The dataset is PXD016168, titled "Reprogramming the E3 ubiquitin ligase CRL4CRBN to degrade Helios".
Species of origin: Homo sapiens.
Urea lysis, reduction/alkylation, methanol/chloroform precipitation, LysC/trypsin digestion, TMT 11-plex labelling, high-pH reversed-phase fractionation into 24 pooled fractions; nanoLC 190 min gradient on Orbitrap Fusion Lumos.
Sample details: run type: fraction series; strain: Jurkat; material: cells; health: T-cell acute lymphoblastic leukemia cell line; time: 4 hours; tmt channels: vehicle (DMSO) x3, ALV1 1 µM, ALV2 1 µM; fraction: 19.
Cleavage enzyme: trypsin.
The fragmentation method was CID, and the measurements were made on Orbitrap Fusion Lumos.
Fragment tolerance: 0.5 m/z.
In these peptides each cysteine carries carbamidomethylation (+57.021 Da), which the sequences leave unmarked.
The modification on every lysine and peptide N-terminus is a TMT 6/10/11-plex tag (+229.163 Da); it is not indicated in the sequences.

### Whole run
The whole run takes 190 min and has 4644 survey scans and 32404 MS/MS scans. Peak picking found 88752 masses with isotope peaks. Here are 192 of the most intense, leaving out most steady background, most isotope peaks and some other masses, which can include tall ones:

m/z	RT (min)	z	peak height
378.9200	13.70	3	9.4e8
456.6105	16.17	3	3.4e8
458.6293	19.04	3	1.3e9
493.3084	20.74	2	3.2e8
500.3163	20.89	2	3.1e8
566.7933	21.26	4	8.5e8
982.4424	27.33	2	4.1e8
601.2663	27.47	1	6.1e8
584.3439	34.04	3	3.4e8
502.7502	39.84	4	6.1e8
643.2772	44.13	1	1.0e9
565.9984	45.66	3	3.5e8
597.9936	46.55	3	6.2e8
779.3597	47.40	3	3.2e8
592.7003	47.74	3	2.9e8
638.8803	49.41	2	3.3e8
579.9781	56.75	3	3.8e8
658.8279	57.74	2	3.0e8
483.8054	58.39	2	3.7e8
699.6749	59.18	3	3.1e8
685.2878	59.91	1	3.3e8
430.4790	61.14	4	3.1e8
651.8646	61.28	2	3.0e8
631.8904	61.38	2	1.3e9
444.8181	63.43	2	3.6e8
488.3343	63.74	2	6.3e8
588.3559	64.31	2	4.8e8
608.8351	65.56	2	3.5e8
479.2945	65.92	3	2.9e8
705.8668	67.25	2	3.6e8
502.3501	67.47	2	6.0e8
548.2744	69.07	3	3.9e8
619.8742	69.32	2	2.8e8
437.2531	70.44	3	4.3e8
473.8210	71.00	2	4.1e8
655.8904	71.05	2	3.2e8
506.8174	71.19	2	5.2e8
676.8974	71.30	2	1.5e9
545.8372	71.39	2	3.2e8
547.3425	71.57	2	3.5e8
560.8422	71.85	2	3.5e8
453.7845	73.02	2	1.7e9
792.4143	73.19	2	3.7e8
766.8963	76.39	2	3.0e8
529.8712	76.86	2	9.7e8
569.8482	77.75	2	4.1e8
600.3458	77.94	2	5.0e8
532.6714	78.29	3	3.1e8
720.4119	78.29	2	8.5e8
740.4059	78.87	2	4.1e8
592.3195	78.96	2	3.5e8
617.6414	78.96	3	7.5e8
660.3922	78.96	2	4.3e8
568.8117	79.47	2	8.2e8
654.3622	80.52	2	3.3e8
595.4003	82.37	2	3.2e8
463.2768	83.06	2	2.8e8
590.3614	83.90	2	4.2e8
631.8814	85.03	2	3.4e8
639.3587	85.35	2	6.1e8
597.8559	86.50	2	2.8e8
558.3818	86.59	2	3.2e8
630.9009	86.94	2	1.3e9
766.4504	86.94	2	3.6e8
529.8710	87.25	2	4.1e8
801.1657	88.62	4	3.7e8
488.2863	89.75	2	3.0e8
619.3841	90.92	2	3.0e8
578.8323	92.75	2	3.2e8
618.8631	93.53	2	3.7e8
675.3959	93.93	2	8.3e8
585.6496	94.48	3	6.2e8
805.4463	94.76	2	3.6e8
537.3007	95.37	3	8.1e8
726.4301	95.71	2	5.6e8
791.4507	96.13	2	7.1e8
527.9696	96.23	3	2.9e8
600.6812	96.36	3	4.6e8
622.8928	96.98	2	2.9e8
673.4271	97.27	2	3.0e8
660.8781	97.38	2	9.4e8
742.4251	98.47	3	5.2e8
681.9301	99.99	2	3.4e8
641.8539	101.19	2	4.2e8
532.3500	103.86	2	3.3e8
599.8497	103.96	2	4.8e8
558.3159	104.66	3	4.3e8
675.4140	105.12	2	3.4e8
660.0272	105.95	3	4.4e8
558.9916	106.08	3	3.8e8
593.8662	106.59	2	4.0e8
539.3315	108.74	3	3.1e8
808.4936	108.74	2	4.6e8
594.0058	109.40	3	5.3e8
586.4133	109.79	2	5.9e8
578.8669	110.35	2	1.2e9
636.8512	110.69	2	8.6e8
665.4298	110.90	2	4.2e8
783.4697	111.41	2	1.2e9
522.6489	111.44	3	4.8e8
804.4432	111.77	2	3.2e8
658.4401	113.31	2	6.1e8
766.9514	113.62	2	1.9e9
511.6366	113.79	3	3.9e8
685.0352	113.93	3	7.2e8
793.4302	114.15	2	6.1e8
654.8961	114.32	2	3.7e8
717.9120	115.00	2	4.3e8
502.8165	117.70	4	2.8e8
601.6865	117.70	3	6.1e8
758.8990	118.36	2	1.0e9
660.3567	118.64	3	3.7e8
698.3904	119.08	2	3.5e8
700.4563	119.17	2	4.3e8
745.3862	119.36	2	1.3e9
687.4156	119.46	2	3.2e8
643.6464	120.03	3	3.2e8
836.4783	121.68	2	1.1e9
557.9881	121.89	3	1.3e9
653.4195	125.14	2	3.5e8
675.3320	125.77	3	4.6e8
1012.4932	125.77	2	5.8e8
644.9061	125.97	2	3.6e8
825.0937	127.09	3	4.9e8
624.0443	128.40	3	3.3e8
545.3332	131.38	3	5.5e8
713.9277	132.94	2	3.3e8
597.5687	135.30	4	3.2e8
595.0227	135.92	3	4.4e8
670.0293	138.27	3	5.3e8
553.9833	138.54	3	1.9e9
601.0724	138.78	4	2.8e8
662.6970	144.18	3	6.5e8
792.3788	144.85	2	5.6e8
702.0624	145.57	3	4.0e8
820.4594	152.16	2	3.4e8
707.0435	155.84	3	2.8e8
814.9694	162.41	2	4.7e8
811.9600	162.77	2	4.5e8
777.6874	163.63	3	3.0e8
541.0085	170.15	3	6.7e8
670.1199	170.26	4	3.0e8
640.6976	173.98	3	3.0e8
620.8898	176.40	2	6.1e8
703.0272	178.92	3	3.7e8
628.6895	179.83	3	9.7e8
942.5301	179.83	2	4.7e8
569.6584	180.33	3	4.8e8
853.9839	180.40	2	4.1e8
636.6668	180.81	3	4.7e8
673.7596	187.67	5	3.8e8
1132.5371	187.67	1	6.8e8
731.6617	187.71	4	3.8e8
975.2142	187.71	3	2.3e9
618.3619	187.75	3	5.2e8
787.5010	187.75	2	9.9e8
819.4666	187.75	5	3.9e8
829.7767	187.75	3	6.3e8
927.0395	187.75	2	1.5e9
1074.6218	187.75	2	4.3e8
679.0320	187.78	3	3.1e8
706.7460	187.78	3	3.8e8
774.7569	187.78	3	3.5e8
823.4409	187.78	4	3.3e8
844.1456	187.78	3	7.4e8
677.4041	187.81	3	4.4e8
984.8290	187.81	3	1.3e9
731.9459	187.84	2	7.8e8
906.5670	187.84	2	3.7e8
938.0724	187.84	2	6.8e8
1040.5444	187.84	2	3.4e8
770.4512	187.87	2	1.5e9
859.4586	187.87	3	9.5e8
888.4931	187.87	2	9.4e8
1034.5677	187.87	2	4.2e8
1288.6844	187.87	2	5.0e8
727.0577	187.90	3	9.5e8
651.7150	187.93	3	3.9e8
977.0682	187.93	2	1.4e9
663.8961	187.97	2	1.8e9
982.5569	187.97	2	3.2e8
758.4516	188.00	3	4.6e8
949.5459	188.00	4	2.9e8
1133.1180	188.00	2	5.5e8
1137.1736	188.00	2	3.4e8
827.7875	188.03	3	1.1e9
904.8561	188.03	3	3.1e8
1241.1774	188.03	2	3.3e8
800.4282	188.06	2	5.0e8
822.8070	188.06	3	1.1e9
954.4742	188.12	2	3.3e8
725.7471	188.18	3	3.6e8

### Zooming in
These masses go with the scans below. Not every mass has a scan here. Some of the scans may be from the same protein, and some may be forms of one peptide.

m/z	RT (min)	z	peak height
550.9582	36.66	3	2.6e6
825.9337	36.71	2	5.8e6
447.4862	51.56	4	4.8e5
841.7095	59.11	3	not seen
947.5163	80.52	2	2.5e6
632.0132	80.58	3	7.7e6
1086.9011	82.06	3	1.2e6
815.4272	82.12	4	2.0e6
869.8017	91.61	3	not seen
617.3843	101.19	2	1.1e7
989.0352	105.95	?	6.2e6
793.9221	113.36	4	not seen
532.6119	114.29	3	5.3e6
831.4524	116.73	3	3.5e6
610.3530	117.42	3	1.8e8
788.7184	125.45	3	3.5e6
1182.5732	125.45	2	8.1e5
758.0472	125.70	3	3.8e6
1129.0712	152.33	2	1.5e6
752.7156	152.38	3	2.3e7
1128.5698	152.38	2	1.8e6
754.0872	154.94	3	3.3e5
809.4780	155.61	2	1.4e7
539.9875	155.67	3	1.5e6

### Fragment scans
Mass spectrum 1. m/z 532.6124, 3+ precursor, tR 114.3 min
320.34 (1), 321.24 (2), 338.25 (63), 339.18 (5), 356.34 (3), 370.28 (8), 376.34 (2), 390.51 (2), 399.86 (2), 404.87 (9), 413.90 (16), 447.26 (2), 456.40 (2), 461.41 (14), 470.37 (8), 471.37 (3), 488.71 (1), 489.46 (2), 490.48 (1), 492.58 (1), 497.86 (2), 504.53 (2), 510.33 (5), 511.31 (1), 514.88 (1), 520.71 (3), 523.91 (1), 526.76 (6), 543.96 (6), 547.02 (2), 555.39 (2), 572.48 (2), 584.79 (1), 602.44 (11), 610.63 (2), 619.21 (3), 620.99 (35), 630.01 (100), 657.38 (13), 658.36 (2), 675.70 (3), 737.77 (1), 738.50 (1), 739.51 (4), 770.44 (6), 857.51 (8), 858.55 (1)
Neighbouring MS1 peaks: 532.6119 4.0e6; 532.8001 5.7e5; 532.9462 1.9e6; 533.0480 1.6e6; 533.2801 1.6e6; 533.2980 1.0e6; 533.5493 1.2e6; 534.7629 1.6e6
Shortlist:
- QLMHSLFGDYR (0.99)
Assignments:
mz,ion
338.25,y2
510.33,y4
657.38,y5
770.44,y6
857.51,y7
497.86,y8^2+
602.44,b3
739.51,b4
370.28,b4^2+
470.37,b6^2+
543.96,b7^2+
630.01,b9^2+
404.87,b5-H2O^2+
461.41,b6-H2O^2+
620.99,b9-H2O^2+
413.90,b5^2+ or y10^3+
511.31,y4 isotope
658.36,y5 isotope
858.55,y7 isotope

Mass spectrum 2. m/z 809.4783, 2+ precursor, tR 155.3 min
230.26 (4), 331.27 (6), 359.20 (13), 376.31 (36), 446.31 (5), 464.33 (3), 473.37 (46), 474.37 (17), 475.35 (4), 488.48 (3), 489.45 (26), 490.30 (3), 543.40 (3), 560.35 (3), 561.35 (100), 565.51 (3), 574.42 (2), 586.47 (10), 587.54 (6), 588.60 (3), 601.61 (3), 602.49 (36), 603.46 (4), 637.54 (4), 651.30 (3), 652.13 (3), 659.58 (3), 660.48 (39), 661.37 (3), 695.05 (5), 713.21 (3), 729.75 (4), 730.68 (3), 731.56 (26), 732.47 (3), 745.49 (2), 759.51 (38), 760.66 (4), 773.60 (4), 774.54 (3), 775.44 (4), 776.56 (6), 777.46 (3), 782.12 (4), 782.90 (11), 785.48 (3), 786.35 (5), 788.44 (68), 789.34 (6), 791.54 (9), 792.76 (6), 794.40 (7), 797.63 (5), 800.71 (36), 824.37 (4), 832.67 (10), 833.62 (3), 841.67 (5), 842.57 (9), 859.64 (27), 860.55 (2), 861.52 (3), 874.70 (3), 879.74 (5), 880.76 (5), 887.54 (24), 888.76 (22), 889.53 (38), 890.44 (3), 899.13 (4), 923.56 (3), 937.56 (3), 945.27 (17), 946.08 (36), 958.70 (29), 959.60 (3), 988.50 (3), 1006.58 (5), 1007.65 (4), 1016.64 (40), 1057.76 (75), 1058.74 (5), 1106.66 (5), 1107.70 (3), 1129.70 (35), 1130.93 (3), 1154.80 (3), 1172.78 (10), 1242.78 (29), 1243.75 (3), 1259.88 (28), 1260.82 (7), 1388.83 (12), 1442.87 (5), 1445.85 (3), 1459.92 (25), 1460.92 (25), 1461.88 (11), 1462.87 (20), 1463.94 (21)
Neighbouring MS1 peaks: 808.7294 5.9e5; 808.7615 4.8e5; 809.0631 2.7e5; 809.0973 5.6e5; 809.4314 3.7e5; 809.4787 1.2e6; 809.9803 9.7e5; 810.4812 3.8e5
Shortlist:
- ESDVVQELLK (0.99)
Assignments:
mz,ion
376.31,y1
489.45,y2
602.49,y3
731.56,y4
859.64,y5
958.70,y6
1057.76,y7
1172.78,y8
1259.88,y9
359.20,b1
446.31,b2
561.35,b3
660.48,b4
759.51,b5
887.54,b6
1016.64,b7
1129.70,b8
1242.78,b9
841.67,y5-H2O
842.57,y5-NH3
1154.80,y8-H2O
543.40,b3-H2O
331.27,a1
800.71,prec-H2O^2+
490.30,y2 isotope
603.46,y3 isotope
661.37,b4 isotope
732.47,y4 isotope
760.66,b5 isotope
860.55,y5 isotope
959.60,y6 isotope
1058.74,y7 isotope
1243.75,b9 isotope
1260.82,y9 isotope

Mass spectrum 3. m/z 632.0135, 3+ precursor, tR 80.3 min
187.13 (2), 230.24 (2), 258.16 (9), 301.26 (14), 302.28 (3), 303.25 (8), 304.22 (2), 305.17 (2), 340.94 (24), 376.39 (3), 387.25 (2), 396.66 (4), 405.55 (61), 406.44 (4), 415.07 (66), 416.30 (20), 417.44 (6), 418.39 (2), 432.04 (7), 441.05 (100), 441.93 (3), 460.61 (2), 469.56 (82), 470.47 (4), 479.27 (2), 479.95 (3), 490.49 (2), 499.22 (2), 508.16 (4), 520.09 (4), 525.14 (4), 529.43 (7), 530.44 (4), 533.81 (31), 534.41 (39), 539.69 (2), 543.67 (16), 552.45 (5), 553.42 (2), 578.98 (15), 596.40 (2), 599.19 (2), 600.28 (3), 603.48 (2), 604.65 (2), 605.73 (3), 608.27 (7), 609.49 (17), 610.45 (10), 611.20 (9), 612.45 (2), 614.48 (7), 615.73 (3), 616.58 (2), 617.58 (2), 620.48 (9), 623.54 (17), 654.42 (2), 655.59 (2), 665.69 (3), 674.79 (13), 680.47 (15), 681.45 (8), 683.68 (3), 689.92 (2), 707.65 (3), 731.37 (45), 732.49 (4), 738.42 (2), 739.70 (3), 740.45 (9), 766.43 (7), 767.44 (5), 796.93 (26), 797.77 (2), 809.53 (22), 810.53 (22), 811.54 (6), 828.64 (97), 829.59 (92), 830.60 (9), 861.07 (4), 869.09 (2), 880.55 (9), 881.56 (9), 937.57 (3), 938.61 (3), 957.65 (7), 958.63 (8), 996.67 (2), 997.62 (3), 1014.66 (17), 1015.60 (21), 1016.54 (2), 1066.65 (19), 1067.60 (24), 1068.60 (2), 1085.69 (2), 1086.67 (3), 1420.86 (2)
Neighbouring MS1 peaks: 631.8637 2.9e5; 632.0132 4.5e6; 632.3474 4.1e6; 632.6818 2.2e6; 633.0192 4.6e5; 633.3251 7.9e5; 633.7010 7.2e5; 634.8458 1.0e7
Shortlist:
- APPGGAEAGEPTTLLQR (0.99)
Assignments:
mz,ion
303.25,y2
416.30,y3
529.43,y4
828.64,y7
415.07,y7^2+
957.65,y8
479.27,y8^2+
1014.66,y9
1085.69,y10
543.67,y10^2+
301.26,b1
552.45,b4
609.49,b5
680.47,b6
340.94,b6^2+
809.53,b7
405.55,b7^2+
880.55,b8
441.05,b8^2+
937.57,b9
469.56,b9^2+
1066.65,b10
533.81,b10^2+
683.68,b13^2+
997.62,y9-NH3
731.37,y6 or b14-H2O^2+
417.44,y3 isotope
553.42,b4 isotope
681.45,b6 isotope

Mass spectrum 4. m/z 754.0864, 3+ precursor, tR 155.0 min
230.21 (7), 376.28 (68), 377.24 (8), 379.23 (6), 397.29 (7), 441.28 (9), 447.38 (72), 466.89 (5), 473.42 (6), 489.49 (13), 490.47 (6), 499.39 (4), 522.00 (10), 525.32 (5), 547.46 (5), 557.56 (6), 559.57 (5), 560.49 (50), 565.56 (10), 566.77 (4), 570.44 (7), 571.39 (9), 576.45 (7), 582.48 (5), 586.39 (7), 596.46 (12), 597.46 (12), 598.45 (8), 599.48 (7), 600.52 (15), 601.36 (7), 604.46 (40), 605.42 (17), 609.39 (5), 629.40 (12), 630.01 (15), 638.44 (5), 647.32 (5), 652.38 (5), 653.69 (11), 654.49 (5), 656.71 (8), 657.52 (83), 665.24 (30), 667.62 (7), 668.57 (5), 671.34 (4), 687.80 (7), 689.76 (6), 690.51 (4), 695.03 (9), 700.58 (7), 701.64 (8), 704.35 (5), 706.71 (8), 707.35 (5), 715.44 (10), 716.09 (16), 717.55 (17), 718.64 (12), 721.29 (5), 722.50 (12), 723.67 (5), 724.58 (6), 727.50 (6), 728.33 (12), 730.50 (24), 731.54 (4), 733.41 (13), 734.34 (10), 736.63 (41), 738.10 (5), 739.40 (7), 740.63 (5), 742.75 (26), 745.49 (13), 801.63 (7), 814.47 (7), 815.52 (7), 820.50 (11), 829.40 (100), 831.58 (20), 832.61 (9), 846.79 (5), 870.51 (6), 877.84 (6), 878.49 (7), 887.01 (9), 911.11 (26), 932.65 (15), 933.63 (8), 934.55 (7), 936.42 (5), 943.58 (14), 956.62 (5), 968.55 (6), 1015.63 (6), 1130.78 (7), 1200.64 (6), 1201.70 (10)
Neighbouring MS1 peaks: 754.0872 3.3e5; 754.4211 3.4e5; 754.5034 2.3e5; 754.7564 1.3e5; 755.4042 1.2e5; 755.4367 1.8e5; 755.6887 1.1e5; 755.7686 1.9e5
Shortlist:
- ELVENSLDAGATNIDLK (0.90)
Assignments:
mz,ion
376.28,y1
489.49,y2
604.46,y3
717.55,y4
831.58,y5
932.65,y6
571.39,b3
814.47,b5
565.56,b8^2+
1200.64,b9
629.40,b10^2+
665.24,b11^2+
829.40,b14^2+
522.00,y8-H2O^2+
377.24,y1 isotope
605.42,y3 isotope
832.61,y5 isotope
933.63,y6 isotope

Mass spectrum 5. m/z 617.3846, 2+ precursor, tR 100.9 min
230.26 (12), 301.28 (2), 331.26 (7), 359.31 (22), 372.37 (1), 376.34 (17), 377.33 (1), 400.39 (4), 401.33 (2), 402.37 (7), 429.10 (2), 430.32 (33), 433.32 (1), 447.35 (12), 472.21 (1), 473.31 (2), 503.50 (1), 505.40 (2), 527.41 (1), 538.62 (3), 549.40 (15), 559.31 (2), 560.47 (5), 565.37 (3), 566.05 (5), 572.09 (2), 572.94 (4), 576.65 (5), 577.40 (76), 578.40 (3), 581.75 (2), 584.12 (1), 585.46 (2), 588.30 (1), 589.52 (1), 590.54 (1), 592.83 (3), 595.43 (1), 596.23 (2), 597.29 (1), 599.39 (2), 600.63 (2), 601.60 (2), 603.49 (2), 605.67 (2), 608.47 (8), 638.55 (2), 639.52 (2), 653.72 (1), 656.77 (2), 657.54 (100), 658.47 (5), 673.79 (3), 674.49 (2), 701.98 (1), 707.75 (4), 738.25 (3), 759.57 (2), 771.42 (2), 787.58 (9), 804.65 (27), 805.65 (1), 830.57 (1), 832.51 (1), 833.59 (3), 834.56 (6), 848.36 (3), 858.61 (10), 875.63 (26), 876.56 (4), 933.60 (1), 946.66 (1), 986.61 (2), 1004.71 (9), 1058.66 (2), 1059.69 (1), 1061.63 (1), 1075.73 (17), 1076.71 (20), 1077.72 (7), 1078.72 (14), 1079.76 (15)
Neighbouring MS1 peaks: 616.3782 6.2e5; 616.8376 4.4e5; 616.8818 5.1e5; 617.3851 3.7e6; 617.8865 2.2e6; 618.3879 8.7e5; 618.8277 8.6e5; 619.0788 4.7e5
Shortlist:
- EAFPLAK (0.99)
Assignments:
mz,ion
376.34,y1
447.35,y2
560.47,y3
657.54,y4
804.65,y5
875.63,y6
359.31,b1
430.32,b2
577.40,b3
674.49,b4
858.61,b6
639.52,y4-H2O
331.26,a1
402.37,a2
549.40,a3
759.57,a5
787.58,b5 or y5-NH3
608.47,prec-H2O^2+
377.33,y1 isotope
578.40,b3 isotope
658.47,y4 isotope
805.65,y5 isotope
876.56,y6 isotope

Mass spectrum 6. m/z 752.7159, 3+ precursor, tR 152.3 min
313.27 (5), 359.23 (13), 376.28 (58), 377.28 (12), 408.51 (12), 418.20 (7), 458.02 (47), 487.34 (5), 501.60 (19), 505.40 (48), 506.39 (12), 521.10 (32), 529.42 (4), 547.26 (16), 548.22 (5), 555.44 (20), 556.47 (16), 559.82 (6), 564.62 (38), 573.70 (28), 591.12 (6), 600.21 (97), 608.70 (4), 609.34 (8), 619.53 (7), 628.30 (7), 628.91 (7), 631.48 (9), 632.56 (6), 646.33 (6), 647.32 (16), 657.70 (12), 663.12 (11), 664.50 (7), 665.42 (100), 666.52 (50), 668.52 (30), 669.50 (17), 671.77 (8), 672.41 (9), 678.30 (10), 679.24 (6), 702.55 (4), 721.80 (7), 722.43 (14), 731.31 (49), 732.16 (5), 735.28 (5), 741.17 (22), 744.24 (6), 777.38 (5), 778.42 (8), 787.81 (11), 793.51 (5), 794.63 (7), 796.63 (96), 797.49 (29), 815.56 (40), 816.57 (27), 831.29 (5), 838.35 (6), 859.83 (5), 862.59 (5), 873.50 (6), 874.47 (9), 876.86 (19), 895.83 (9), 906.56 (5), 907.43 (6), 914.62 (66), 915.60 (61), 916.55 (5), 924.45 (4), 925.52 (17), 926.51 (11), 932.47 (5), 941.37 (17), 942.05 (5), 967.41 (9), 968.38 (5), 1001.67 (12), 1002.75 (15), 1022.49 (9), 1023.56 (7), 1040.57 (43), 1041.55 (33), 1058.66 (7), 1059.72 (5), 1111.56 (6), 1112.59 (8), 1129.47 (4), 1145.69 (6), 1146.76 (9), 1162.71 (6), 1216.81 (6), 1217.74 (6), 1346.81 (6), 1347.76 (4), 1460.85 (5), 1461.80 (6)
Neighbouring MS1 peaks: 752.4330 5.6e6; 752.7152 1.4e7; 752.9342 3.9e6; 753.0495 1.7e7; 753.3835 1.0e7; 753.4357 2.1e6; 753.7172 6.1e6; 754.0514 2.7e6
Shortlist:
- EPVLFVSGSADEMCEK (0.99)
Assignments:
mz,ion
376.28,y1
505.40,y2
665.42,y3
925.52,y5
1040.57,y6
1111.56,y7
628.30,y9^2+
671.77,y10^2+
359.23,b1
555.44,b3
668.52,b4
815.56,b5
408.51,b5^2+
914.62,b6
458.02,b6^2+
1001.67,b7
501.60,b7^2+
1058.66,b8
1145.69,b9
573.70,b9^2+
1216.81,b10
609.34,b10^2+
1460.85,b12
731.31,b12^2+
796.63,b13^2+
876.86,b14^2+
487.34,y2-H2O
647.32,y3-H2O
778.42,y4-H2O
907.43,y5-H2O
1022.49,y6-H2O
564.62,b9-H2O^2+
657.70,b11-H2O^2+
521.10,b8-H2O^2+ or y6^2+
600.21,y8^2+ or b10-H2O^2+
941.37,b15^2+ or y15-NH3^2+
377.28,y1 isotope
506.39,y2 isotope
669.50,b4 isotope
926.51,y5 isotope
1041.55,y6 isotope
1059.72,b8 isotope

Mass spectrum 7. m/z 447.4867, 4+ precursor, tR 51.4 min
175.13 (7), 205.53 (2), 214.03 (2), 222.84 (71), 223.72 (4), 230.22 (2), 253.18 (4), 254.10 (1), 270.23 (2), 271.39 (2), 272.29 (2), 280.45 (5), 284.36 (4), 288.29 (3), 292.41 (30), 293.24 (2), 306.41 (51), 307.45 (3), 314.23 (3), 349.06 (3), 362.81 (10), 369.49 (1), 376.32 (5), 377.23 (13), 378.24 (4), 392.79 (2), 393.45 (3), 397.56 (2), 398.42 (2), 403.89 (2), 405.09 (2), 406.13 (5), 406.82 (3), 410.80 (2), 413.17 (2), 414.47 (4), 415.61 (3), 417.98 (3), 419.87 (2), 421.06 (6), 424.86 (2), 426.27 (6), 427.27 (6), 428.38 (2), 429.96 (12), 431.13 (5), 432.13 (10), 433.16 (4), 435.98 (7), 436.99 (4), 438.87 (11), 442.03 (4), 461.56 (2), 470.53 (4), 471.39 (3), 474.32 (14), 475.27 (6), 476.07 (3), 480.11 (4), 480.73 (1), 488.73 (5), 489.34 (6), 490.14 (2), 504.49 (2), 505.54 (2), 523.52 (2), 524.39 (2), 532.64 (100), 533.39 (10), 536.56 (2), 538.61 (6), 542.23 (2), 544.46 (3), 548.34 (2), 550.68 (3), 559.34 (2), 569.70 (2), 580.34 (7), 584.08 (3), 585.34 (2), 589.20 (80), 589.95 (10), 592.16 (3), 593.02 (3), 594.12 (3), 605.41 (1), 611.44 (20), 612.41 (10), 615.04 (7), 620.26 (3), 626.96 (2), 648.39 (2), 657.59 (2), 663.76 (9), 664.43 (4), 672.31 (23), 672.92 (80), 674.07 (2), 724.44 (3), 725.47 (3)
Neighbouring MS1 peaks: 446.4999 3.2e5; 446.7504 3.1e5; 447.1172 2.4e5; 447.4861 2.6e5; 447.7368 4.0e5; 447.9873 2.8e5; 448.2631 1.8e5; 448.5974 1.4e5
Shortlist:
- FPHISQCEDLRR (0.99)
Assignments:
mz,ion
175.13,y1
222.84,y3^2+
559.34,y4
532.64,y8^2+
589.20,y9^2+
438.87,y10^3+
377.23,b1
474.32,b2
611.44,b3
306.41,b3^2+
724.44,b4
362.81,b4^2+
672.31,b9^2+
663.76,b9-H2O^2+ or b9-NH3^2+
378.24,b1 isotope
612.41,b3 isotope

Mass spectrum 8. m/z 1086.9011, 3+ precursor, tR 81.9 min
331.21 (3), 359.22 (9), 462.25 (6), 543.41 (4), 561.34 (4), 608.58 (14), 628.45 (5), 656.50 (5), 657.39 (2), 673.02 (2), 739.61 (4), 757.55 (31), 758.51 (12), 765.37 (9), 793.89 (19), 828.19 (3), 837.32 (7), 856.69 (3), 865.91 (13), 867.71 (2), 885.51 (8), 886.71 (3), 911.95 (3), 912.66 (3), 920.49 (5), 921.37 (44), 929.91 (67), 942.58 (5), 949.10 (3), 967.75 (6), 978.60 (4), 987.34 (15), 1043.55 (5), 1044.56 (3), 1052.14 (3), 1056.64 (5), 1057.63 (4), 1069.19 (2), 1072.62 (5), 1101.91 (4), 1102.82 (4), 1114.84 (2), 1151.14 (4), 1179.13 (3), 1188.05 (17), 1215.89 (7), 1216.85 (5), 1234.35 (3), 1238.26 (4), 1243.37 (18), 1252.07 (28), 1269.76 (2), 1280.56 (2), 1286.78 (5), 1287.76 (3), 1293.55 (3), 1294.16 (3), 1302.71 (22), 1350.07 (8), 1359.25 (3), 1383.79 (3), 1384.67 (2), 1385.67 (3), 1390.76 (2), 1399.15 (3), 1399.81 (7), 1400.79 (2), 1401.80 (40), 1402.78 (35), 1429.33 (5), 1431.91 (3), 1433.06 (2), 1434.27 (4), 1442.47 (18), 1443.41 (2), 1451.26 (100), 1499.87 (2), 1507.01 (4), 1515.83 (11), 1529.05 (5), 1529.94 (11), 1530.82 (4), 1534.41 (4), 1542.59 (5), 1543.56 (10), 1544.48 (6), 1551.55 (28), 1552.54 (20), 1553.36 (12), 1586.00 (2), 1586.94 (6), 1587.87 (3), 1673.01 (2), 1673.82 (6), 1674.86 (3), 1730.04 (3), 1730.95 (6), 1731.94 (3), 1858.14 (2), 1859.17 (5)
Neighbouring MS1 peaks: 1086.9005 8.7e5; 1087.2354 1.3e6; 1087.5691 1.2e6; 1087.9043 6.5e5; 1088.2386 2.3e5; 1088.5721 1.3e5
Shortlist:
- EPSITQGNTEDQGSGPSETKPVVSISR (0.99)
Assignments:
mz,ion
462.25,y4
561.34,y5
1114.84,y8
1215.89,y9
608.58,y9^2+
1431.91,y11
1529.05,y12
1586.00,y13
1673.01,y14
1730.04,y15
1858.14,y16
929.91,y16^2+
987.34,y17^2+
1188.05,y21^2+
359.22,b1
656.50,b4
885.51,b6
942.58,b7
1056.64,b8
1286.78,b10
1401.80,b11
1529.94,b12
1586.94,b13
1673.82,b14
1730.95,b15
1269.76,b10-NH3
1383.79,b11-H2O
757.55,y7 or b5
765.37,y12^2+ or b12^2+
793.89,y13^2+ or b13^2+
865.91,y15^2+ or b15^2+
1252.07,y22^2+ or b20^2+
657.39,b4 isotope
886.71,b6 isotope
1057.63,b8 isotope
1216.85,y9 isotope
1287.76,b10 isotope
1402.78,b11 isotope
1433.06,y11 isotope
1530.82,b12 isotope
1587.87,b13 isotope
1674.86,b14 isotope
1731.94,b15 isotope

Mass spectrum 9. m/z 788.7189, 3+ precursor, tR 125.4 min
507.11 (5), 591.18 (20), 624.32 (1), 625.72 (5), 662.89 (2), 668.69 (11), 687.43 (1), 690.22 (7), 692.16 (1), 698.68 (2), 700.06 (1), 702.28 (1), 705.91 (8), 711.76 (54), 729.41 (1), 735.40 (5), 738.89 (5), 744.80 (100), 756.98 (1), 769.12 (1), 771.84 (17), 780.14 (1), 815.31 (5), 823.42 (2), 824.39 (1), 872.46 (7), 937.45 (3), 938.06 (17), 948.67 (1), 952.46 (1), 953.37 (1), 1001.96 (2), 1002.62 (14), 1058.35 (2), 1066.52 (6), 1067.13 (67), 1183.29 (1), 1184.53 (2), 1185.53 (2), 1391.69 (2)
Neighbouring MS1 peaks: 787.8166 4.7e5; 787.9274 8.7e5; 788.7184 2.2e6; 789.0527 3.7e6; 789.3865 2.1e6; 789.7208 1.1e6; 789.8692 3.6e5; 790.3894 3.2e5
Shortlist:
- FAPPVDRPAPTYSNMEEVD (0.90)
Assignments:
mz,ion
823.42,y7
1184.53,y10
507.11,b7^2+
591.18,b9^2+
690.22,b11^2+
771.84,b12^2+
815.31,b13^2+
937.45,b15^2+
1001.96,b16^2+
1066.52,b17^2+
824.39,y7 isotope
1185.53,y10 isotope

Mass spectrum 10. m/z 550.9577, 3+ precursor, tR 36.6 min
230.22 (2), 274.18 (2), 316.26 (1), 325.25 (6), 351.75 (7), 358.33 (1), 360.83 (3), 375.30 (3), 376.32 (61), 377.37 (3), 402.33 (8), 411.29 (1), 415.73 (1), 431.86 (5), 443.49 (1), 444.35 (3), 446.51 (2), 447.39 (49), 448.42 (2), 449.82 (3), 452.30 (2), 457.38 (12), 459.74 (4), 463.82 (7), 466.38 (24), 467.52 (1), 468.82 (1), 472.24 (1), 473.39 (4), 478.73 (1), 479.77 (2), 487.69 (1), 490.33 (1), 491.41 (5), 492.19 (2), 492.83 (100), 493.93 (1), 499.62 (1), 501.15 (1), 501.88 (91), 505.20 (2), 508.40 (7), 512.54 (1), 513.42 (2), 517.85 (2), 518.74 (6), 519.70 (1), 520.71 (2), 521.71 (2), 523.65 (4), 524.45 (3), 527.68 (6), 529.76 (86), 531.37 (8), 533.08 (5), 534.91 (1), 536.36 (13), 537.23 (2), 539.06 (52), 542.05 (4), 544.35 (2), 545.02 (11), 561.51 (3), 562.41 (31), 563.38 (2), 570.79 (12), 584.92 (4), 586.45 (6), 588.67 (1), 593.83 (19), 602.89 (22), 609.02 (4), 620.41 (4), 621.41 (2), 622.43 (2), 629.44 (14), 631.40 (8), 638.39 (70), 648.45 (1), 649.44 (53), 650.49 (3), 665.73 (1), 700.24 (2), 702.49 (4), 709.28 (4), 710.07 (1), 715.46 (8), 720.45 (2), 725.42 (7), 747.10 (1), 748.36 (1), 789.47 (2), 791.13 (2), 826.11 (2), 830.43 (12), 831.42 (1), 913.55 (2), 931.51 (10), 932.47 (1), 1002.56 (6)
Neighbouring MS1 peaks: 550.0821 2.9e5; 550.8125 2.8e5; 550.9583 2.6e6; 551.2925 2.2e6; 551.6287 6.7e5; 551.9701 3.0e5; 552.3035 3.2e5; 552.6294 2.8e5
Shortlist:
- QDIEDTASDAK (0.99)
Assignments:
mz,ion
376.32,y1
447.39,y2
562.41,y3
649.44,y4
325.25,y4^2+
720.45,y5
360.83,y5^2+
473.39,b2
586.45,b3
715.46,b4
830.43,b5
931.51,b6
466.38,b6^2+
1002.56,b7
501.88,b7^2+
602.89,b9^2+
638.39,b10^2+
631.40,y4-H2O
702.49,y5-H2O
457.38,b6-H2O^2+
492.83,b7-H2O^2+
536.36,b8-H2O^2+
593.83,b9-H2O^2+
629.44,b10-H2O^2+
545.02,prec-H2O^3+
377.37,y1 isotope
448.42,y2 isotope
563.38,y3 isotope
650.49,y4 isotope
831.42,b5 isotope
932.47,b6 isotope

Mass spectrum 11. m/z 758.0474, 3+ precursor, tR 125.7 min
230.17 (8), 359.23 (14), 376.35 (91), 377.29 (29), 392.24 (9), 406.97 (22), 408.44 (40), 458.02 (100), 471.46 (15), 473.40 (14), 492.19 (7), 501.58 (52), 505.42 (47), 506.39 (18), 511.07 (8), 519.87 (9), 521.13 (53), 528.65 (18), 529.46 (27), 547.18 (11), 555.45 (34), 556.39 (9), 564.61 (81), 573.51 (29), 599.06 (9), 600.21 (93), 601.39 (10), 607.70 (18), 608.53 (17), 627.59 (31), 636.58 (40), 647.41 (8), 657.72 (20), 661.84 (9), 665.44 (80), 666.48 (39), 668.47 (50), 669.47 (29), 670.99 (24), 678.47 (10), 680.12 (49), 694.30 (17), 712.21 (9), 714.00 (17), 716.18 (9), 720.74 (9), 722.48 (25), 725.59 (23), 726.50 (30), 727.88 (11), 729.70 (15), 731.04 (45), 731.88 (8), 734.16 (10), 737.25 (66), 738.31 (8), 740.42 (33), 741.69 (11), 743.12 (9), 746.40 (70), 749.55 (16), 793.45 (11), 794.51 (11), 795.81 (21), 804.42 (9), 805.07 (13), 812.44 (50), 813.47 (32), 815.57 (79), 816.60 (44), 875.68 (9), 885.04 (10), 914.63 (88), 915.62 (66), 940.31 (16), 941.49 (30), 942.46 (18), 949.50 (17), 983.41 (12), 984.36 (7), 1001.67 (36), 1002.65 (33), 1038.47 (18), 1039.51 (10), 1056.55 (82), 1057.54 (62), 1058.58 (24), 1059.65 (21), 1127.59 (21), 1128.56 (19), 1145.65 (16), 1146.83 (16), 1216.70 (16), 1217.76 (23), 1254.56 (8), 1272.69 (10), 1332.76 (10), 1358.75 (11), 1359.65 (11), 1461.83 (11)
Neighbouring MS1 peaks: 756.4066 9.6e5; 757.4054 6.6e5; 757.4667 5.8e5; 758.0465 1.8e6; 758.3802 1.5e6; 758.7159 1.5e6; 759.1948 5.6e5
Against scan 6, the neutral mass is about 15.99 Da heavier. Shared peaks include that scan's b7, b9, b9^2+, b10, b12^2+, y1, y2 and y3. Moved by the same mass, divided by the ion's charge: scan 6's b13^2+ to 804.42, y5 to 941.49, y6 to 1056.55, y7 to 1127.59, y9^2+ to 636.58.
Shortlist:
- EPVLFVSGSADEM[+15.9949]CEK (0.99)
Assignments:
mz,ion
376.35,y1
505.42,y2
665.44,y3
812.44,y4
406.97,y4^2+
941.49,y5
471.46,y5^2+
1056.55,y6
1127.59,y7
607.70,y8^2+
636.58,y9^2+
1358.75,y10
680.12,y10^2+
729.70,y11^2+
359.23,b1
555.45,b3
668.47,b4
815.57,b5
914.63,b6
1001.67,b7
1145.65,b9
573.51,b9^2+
1216.70,b10
731.04,b12^2+
804.42,b13^2+
647.41,y3-H2O
1038.47,y6-H2O
1254.56,y9-NH3
670.99,y10-H2O^2+
875.68,b14-H2O^2+
564.61,b9-H2O^2+ or y7^2+
377.29,y1 isotope
506.39,y2 isotope
556.39,b3 isotope
669.47,b4 isotope
813.47,y4 isotope
816.60,b5 isotope
942.46,y5 isotope
1057.54,y6 isotope
1359.65,y10 isotope

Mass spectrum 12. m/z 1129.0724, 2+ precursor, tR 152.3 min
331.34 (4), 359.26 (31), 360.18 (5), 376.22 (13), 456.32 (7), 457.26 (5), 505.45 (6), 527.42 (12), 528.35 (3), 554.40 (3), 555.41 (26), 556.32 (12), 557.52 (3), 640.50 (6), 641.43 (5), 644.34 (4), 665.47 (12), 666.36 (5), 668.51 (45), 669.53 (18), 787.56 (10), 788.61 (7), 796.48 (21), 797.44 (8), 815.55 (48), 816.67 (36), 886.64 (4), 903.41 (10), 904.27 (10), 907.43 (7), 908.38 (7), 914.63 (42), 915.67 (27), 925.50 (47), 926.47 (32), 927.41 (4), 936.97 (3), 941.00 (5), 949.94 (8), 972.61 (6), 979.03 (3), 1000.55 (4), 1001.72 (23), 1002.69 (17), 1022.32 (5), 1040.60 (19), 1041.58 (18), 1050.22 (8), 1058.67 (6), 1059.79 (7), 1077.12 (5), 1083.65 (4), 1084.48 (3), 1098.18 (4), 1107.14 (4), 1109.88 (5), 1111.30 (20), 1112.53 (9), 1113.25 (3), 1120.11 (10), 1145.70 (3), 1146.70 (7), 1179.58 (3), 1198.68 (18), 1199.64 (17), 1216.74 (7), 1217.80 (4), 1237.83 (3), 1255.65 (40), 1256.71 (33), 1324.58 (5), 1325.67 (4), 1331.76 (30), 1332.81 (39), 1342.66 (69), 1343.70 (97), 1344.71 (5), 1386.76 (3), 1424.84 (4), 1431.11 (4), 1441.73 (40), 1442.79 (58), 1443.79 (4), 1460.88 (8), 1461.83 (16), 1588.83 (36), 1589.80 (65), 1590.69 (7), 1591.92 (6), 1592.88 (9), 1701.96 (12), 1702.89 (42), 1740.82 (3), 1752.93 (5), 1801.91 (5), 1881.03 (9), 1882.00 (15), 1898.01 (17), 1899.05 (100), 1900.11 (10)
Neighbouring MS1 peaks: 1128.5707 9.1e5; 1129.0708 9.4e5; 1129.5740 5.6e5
Shortlist:
- EPVLFVSGSADEMCEK at M+1 (0.99)
Assignments:
mz,ion
376.22,y1
505.45,y2
665.47,y3
796.48,y4
925.50,y5
1040.60,y6
1198.68,y8
1255.65,y9
1342.66,y10
1441.73,y11
1588.83,y12
1701.96,y13
1898.01,y15
359.26,b1
456.32,b2
555.41,b3
668.51,b4
815.55,b5
914.63,b6
1001.72,b7
1058.67,b8
1145.70,b9
1216.74,b10
1331.76,b11
1460.88,b12
1881.03,b15
907.43,y5-H2O
1324.58,y10-H2O
1442.79,b12-H2O
331.34,a1
527.42,a3
640.50,a4
787.56,a5
886.64,a6
360.18,b1 isotope
556.32,b3 isotope
666.36,y3 isotope
669.53,b4 isotope
797.44,y4 isotope
915.67,b6 isotope
926.47,y5 isotope
1002.69,b7 isotope
1199.64,y8 isotope
1217.80,b10 isotope
1256.71,y9 isotope
1443.79,b12-H2O isotope

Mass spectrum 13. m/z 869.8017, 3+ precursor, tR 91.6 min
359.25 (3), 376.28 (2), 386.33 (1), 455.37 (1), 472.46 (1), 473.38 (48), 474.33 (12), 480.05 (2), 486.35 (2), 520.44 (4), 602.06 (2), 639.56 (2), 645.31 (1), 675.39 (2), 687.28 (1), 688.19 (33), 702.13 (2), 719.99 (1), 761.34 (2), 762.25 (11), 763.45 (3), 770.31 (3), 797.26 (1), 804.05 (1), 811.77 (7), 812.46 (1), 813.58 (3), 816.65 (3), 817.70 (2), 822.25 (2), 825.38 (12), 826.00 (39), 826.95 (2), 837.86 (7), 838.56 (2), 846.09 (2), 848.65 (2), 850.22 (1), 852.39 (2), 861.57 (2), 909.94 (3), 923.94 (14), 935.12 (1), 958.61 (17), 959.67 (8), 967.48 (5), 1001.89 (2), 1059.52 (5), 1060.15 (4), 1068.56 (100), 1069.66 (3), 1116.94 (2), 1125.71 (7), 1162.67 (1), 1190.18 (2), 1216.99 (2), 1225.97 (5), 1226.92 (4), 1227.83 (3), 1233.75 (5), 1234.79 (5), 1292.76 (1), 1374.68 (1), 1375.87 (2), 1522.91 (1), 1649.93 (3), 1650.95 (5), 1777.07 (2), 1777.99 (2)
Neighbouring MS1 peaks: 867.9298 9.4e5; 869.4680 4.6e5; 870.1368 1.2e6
Shortlist:
- EPKPEYGDFQPVSSDPK (0.99)
Assignments:
mz,ion
473.38,y2
958.61,y7
480.05,y7^2+
1233.75,y9
813.58,b3
520.44,b5^2+
602.06,b6^2+
688.19,b8^2+
761.34,b9^2+
1649.93,b10
825.38,b10^2+
923.94,b12^2+
816.65,b10-H2O^2+
474.33,y2 isotope
959.67,y7 isotope

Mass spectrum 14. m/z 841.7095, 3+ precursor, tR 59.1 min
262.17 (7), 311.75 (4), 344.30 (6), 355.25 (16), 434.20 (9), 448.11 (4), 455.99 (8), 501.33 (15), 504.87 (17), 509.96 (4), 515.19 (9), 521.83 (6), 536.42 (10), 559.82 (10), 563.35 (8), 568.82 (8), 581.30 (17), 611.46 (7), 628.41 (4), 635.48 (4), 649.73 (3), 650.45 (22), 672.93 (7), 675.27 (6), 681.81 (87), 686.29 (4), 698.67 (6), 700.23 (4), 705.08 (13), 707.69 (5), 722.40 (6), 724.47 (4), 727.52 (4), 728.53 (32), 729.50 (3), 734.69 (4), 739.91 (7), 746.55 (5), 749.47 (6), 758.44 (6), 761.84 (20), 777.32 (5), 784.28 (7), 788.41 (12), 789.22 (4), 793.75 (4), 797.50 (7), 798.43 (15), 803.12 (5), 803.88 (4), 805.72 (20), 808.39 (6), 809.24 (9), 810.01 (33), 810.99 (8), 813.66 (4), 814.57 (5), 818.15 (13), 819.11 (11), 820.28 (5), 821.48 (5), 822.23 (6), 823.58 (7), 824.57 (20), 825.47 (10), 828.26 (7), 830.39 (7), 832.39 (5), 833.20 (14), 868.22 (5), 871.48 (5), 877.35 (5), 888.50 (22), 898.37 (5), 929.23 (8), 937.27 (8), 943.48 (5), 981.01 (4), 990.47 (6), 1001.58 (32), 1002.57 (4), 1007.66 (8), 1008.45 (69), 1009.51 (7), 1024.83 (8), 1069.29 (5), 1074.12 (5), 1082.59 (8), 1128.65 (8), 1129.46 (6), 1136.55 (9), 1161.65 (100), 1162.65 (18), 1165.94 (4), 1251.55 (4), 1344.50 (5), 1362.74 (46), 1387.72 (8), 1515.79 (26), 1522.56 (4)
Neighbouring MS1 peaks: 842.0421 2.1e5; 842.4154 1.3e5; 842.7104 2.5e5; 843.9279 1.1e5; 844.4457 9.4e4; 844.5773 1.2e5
Shortlist:
- NPSTVCLCPEQPTCSN[+0.9840]ADSR (0.95)
Assignments:
mz,ion
262.17,y2
563.35,y5
650.45,y6
1008.45,y9
504.87,y9^2+
1136.55,y10
568.82,y10^2+
1362.74,y12
681.81,y12^2+
1522.56,y13
761.84,y13^2+
344.30,b1
728.53,b5
888.50,b6
1001.58,b7
501.33,b7^2+
1161.65,b8
1387.72,b10
1515.79,b11
758.44,b11^2+
981.01,b15^2+
1074.12,b17^2+
990.47,y9-H2O
559.82,y10-H2O^2+
611.46,b4-H2O
871.48,b6-NH3
729.50,b5 isotope
1002.57,b7 isotope
1009.51,y9 isotope
1162.65,b8 isotope

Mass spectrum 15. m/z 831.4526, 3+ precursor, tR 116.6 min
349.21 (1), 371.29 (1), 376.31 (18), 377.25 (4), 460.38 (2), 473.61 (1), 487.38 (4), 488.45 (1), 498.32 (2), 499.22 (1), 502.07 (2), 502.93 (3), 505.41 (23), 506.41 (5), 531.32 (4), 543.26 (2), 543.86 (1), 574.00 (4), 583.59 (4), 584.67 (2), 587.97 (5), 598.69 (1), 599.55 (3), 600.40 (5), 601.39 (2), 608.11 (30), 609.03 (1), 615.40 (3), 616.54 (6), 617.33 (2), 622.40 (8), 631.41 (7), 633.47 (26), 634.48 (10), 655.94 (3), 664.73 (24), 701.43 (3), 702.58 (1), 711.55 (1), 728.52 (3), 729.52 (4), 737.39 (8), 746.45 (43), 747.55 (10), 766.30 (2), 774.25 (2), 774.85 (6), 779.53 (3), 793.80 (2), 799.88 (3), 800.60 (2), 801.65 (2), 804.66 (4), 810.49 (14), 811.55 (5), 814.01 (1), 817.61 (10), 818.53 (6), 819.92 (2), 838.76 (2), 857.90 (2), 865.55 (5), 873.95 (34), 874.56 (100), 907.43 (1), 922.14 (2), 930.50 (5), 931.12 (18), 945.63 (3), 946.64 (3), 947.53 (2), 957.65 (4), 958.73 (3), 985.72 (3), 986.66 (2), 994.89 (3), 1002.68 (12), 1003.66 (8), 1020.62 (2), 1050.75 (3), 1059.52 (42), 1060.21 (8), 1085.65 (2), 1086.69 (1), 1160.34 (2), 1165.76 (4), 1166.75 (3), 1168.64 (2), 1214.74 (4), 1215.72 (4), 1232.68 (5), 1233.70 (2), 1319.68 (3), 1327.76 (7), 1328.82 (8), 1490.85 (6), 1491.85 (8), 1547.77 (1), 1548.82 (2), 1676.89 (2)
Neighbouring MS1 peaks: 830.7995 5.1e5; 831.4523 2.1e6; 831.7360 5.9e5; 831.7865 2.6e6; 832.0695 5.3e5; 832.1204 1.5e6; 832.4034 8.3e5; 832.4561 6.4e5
Shortlist:
- QELTQQQELYGQALQEK (0.99)
Assignments:
mz,ion
376.31,y1
505.41,y2
633.47,y3
746.45,y4
817.61,y5
945.63,y6
1002.68,y7
502.07,y7^2+
1165.76,y8
583.59,y8^2+
600.40,b3
701.43,b4
957.65,b6
1085.65,b7
1214.74,b8
608.11,b8^2+
1327.76,b9
664.73,b9^2+
1490.85,b10
873.95,b13^2+
930.50,b14^2+
1059.52,b16^2+
615.40,y3-H2O
728.52,y4-H2O
729.52,y4-NH3
377.25,y1 isotope
506.41,y2 isotope
601.39,b3 isotope
634.48,y3 isotope
702.58,b4 isotope
747.55,y4 isotope
818.53,y5 isotope
958.73,b6 isotope
1086.69,b7 isotope
1166.75,y8 isotope

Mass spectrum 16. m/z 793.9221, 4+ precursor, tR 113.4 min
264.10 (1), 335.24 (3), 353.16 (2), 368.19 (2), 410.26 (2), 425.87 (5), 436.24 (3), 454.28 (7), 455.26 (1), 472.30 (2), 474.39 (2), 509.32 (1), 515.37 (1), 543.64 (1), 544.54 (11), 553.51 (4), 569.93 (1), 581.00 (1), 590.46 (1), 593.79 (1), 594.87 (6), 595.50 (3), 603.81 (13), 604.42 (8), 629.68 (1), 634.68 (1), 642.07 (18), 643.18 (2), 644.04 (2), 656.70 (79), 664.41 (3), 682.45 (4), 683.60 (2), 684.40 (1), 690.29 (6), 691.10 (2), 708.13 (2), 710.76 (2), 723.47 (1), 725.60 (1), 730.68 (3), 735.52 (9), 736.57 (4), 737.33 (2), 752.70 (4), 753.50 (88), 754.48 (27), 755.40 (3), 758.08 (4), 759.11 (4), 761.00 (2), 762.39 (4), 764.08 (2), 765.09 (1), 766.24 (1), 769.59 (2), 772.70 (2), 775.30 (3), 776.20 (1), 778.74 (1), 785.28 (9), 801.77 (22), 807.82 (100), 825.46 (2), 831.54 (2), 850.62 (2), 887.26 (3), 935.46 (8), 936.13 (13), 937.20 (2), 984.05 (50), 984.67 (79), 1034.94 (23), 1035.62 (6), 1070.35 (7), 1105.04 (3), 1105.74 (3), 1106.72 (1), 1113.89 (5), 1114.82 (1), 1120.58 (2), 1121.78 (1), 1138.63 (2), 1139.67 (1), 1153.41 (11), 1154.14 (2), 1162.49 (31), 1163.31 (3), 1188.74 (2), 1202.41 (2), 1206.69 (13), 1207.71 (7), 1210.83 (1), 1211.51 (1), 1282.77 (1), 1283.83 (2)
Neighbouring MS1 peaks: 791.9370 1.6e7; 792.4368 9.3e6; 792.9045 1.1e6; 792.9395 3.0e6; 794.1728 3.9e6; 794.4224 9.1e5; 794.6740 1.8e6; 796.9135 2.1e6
Shortlist:
- AFFSAPPSATPPPQQHPPGPGPHLQNLR (0.99)
Assignments:
mz,ion
642.07,y12^2+
887.26,y16^2+
935.46,y17^2+
984.05,y18^2+
656.70,y18^3+
1034.94,y19^2+
1070.35,y20^2+
1113.89,y21^2+
1162.49,y22^2+
807.82,y23^3+
595.50,b3
682.45,b4
753.50,b5
1105.74,b9
1206.69,b10
603.81,b10^2+
762.39,y6-H2O
1153.41,y22-H2O^2+
664.41,b4-H2O
735.52,b5-H2O
683.60,b4 isotope
736.57,b5-H2O isotope
754.48,b5 isotope
1106.72,b9 isotope
1207.71,b10 isotope

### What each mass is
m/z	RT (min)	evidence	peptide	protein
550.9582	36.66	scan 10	QDIEDTASDAK	RFX5
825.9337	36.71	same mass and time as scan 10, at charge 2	QDIEDTASDAK	RFX5
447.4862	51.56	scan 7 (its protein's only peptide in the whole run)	FPHISQCEDLRR	GRK5 (rests on one peptide)
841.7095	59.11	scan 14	NPSTVCLCPEQPTCSN[+0.9840]ADSR	C8orf33
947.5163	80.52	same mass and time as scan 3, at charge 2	APPGGAEAGEPTTLLQR	RFX5
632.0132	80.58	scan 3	APPGGAEAGEPTTLLQR	RFX5
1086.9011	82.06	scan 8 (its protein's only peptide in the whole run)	EPSITQGNTEDQGSGPSETKPVVSISR	COG2 (rests on one peptide)
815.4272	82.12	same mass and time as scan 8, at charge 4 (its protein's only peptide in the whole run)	EPSITQGNTEDQGSGPSETKPVVSISR	COG2 (rests on one peptide)
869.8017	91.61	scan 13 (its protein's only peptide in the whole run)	EPKPEYGDFQPVSSDPK	NCKAP5L (rests on one peptide)
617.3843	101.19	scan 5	EAFPLAK	RFX5
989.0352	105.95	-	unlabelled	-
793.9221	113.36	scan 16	AFFSAPPSATPPPQQHPPGPGPHLQNLR	PATL1
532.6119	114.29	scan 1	QLMHSLFGDYR	C8orf33
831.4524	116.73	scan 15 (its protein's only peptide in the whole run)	QELTQQQELYGQALQEK	CCHCR1 (rests on one peptide)
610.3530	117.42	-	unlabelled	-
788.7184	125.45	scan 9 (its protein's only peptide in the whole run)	FAPPVDRPAPTYSNMEEVD	USP19 (or a close relative) (rests on one peptide)
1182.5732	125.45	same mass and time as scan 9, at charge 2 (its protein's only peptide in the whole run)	FAPPVDRPAPTYSNMEEVD	USP19 (or a close relative) (rests on one peptide)
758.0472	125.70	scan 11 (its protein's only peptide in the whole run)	EPVLFVSGSADEM[+15.9949]CEK	TEX30 (rests on one peptide)
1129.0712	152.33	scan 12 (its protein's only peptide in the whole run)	EPVLFVSGSADEMCEK at M+1	TEX30 (rests on one peptide)
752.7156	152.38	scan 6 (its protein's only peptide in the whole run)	EPVLFVSGSADEMCEK	TEX30 (rests on one peptide)
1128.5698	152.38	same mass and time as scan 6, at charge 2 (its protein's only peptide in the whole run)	EPVLFVSGSADEMCEK	TEX30 (rests on one peptide)
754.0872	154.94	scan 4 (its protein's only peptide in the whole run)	ELVENSLDAGATNIDLK	PMS2 (or a close relative) (rests on one peptide)
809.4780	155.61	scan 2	ESDVVQELLK	USP36
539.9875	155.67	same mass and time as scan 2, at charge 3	ESDVVQELLK	USP36

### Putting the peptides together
- Scans 1 and 14: 2 peptides of UPF0488 protein C8orf33 (C8orf33, Q9H7E9). These scans cover residues 37-56 and 157-167 of its 229 residues.
- Scans 3, 5 and 10: 3 peptides of DNA-binding protein RFX5 (RFX5, P48382). These scans cover residues 17-33, 453-463 and 576-582 of its 616 residues.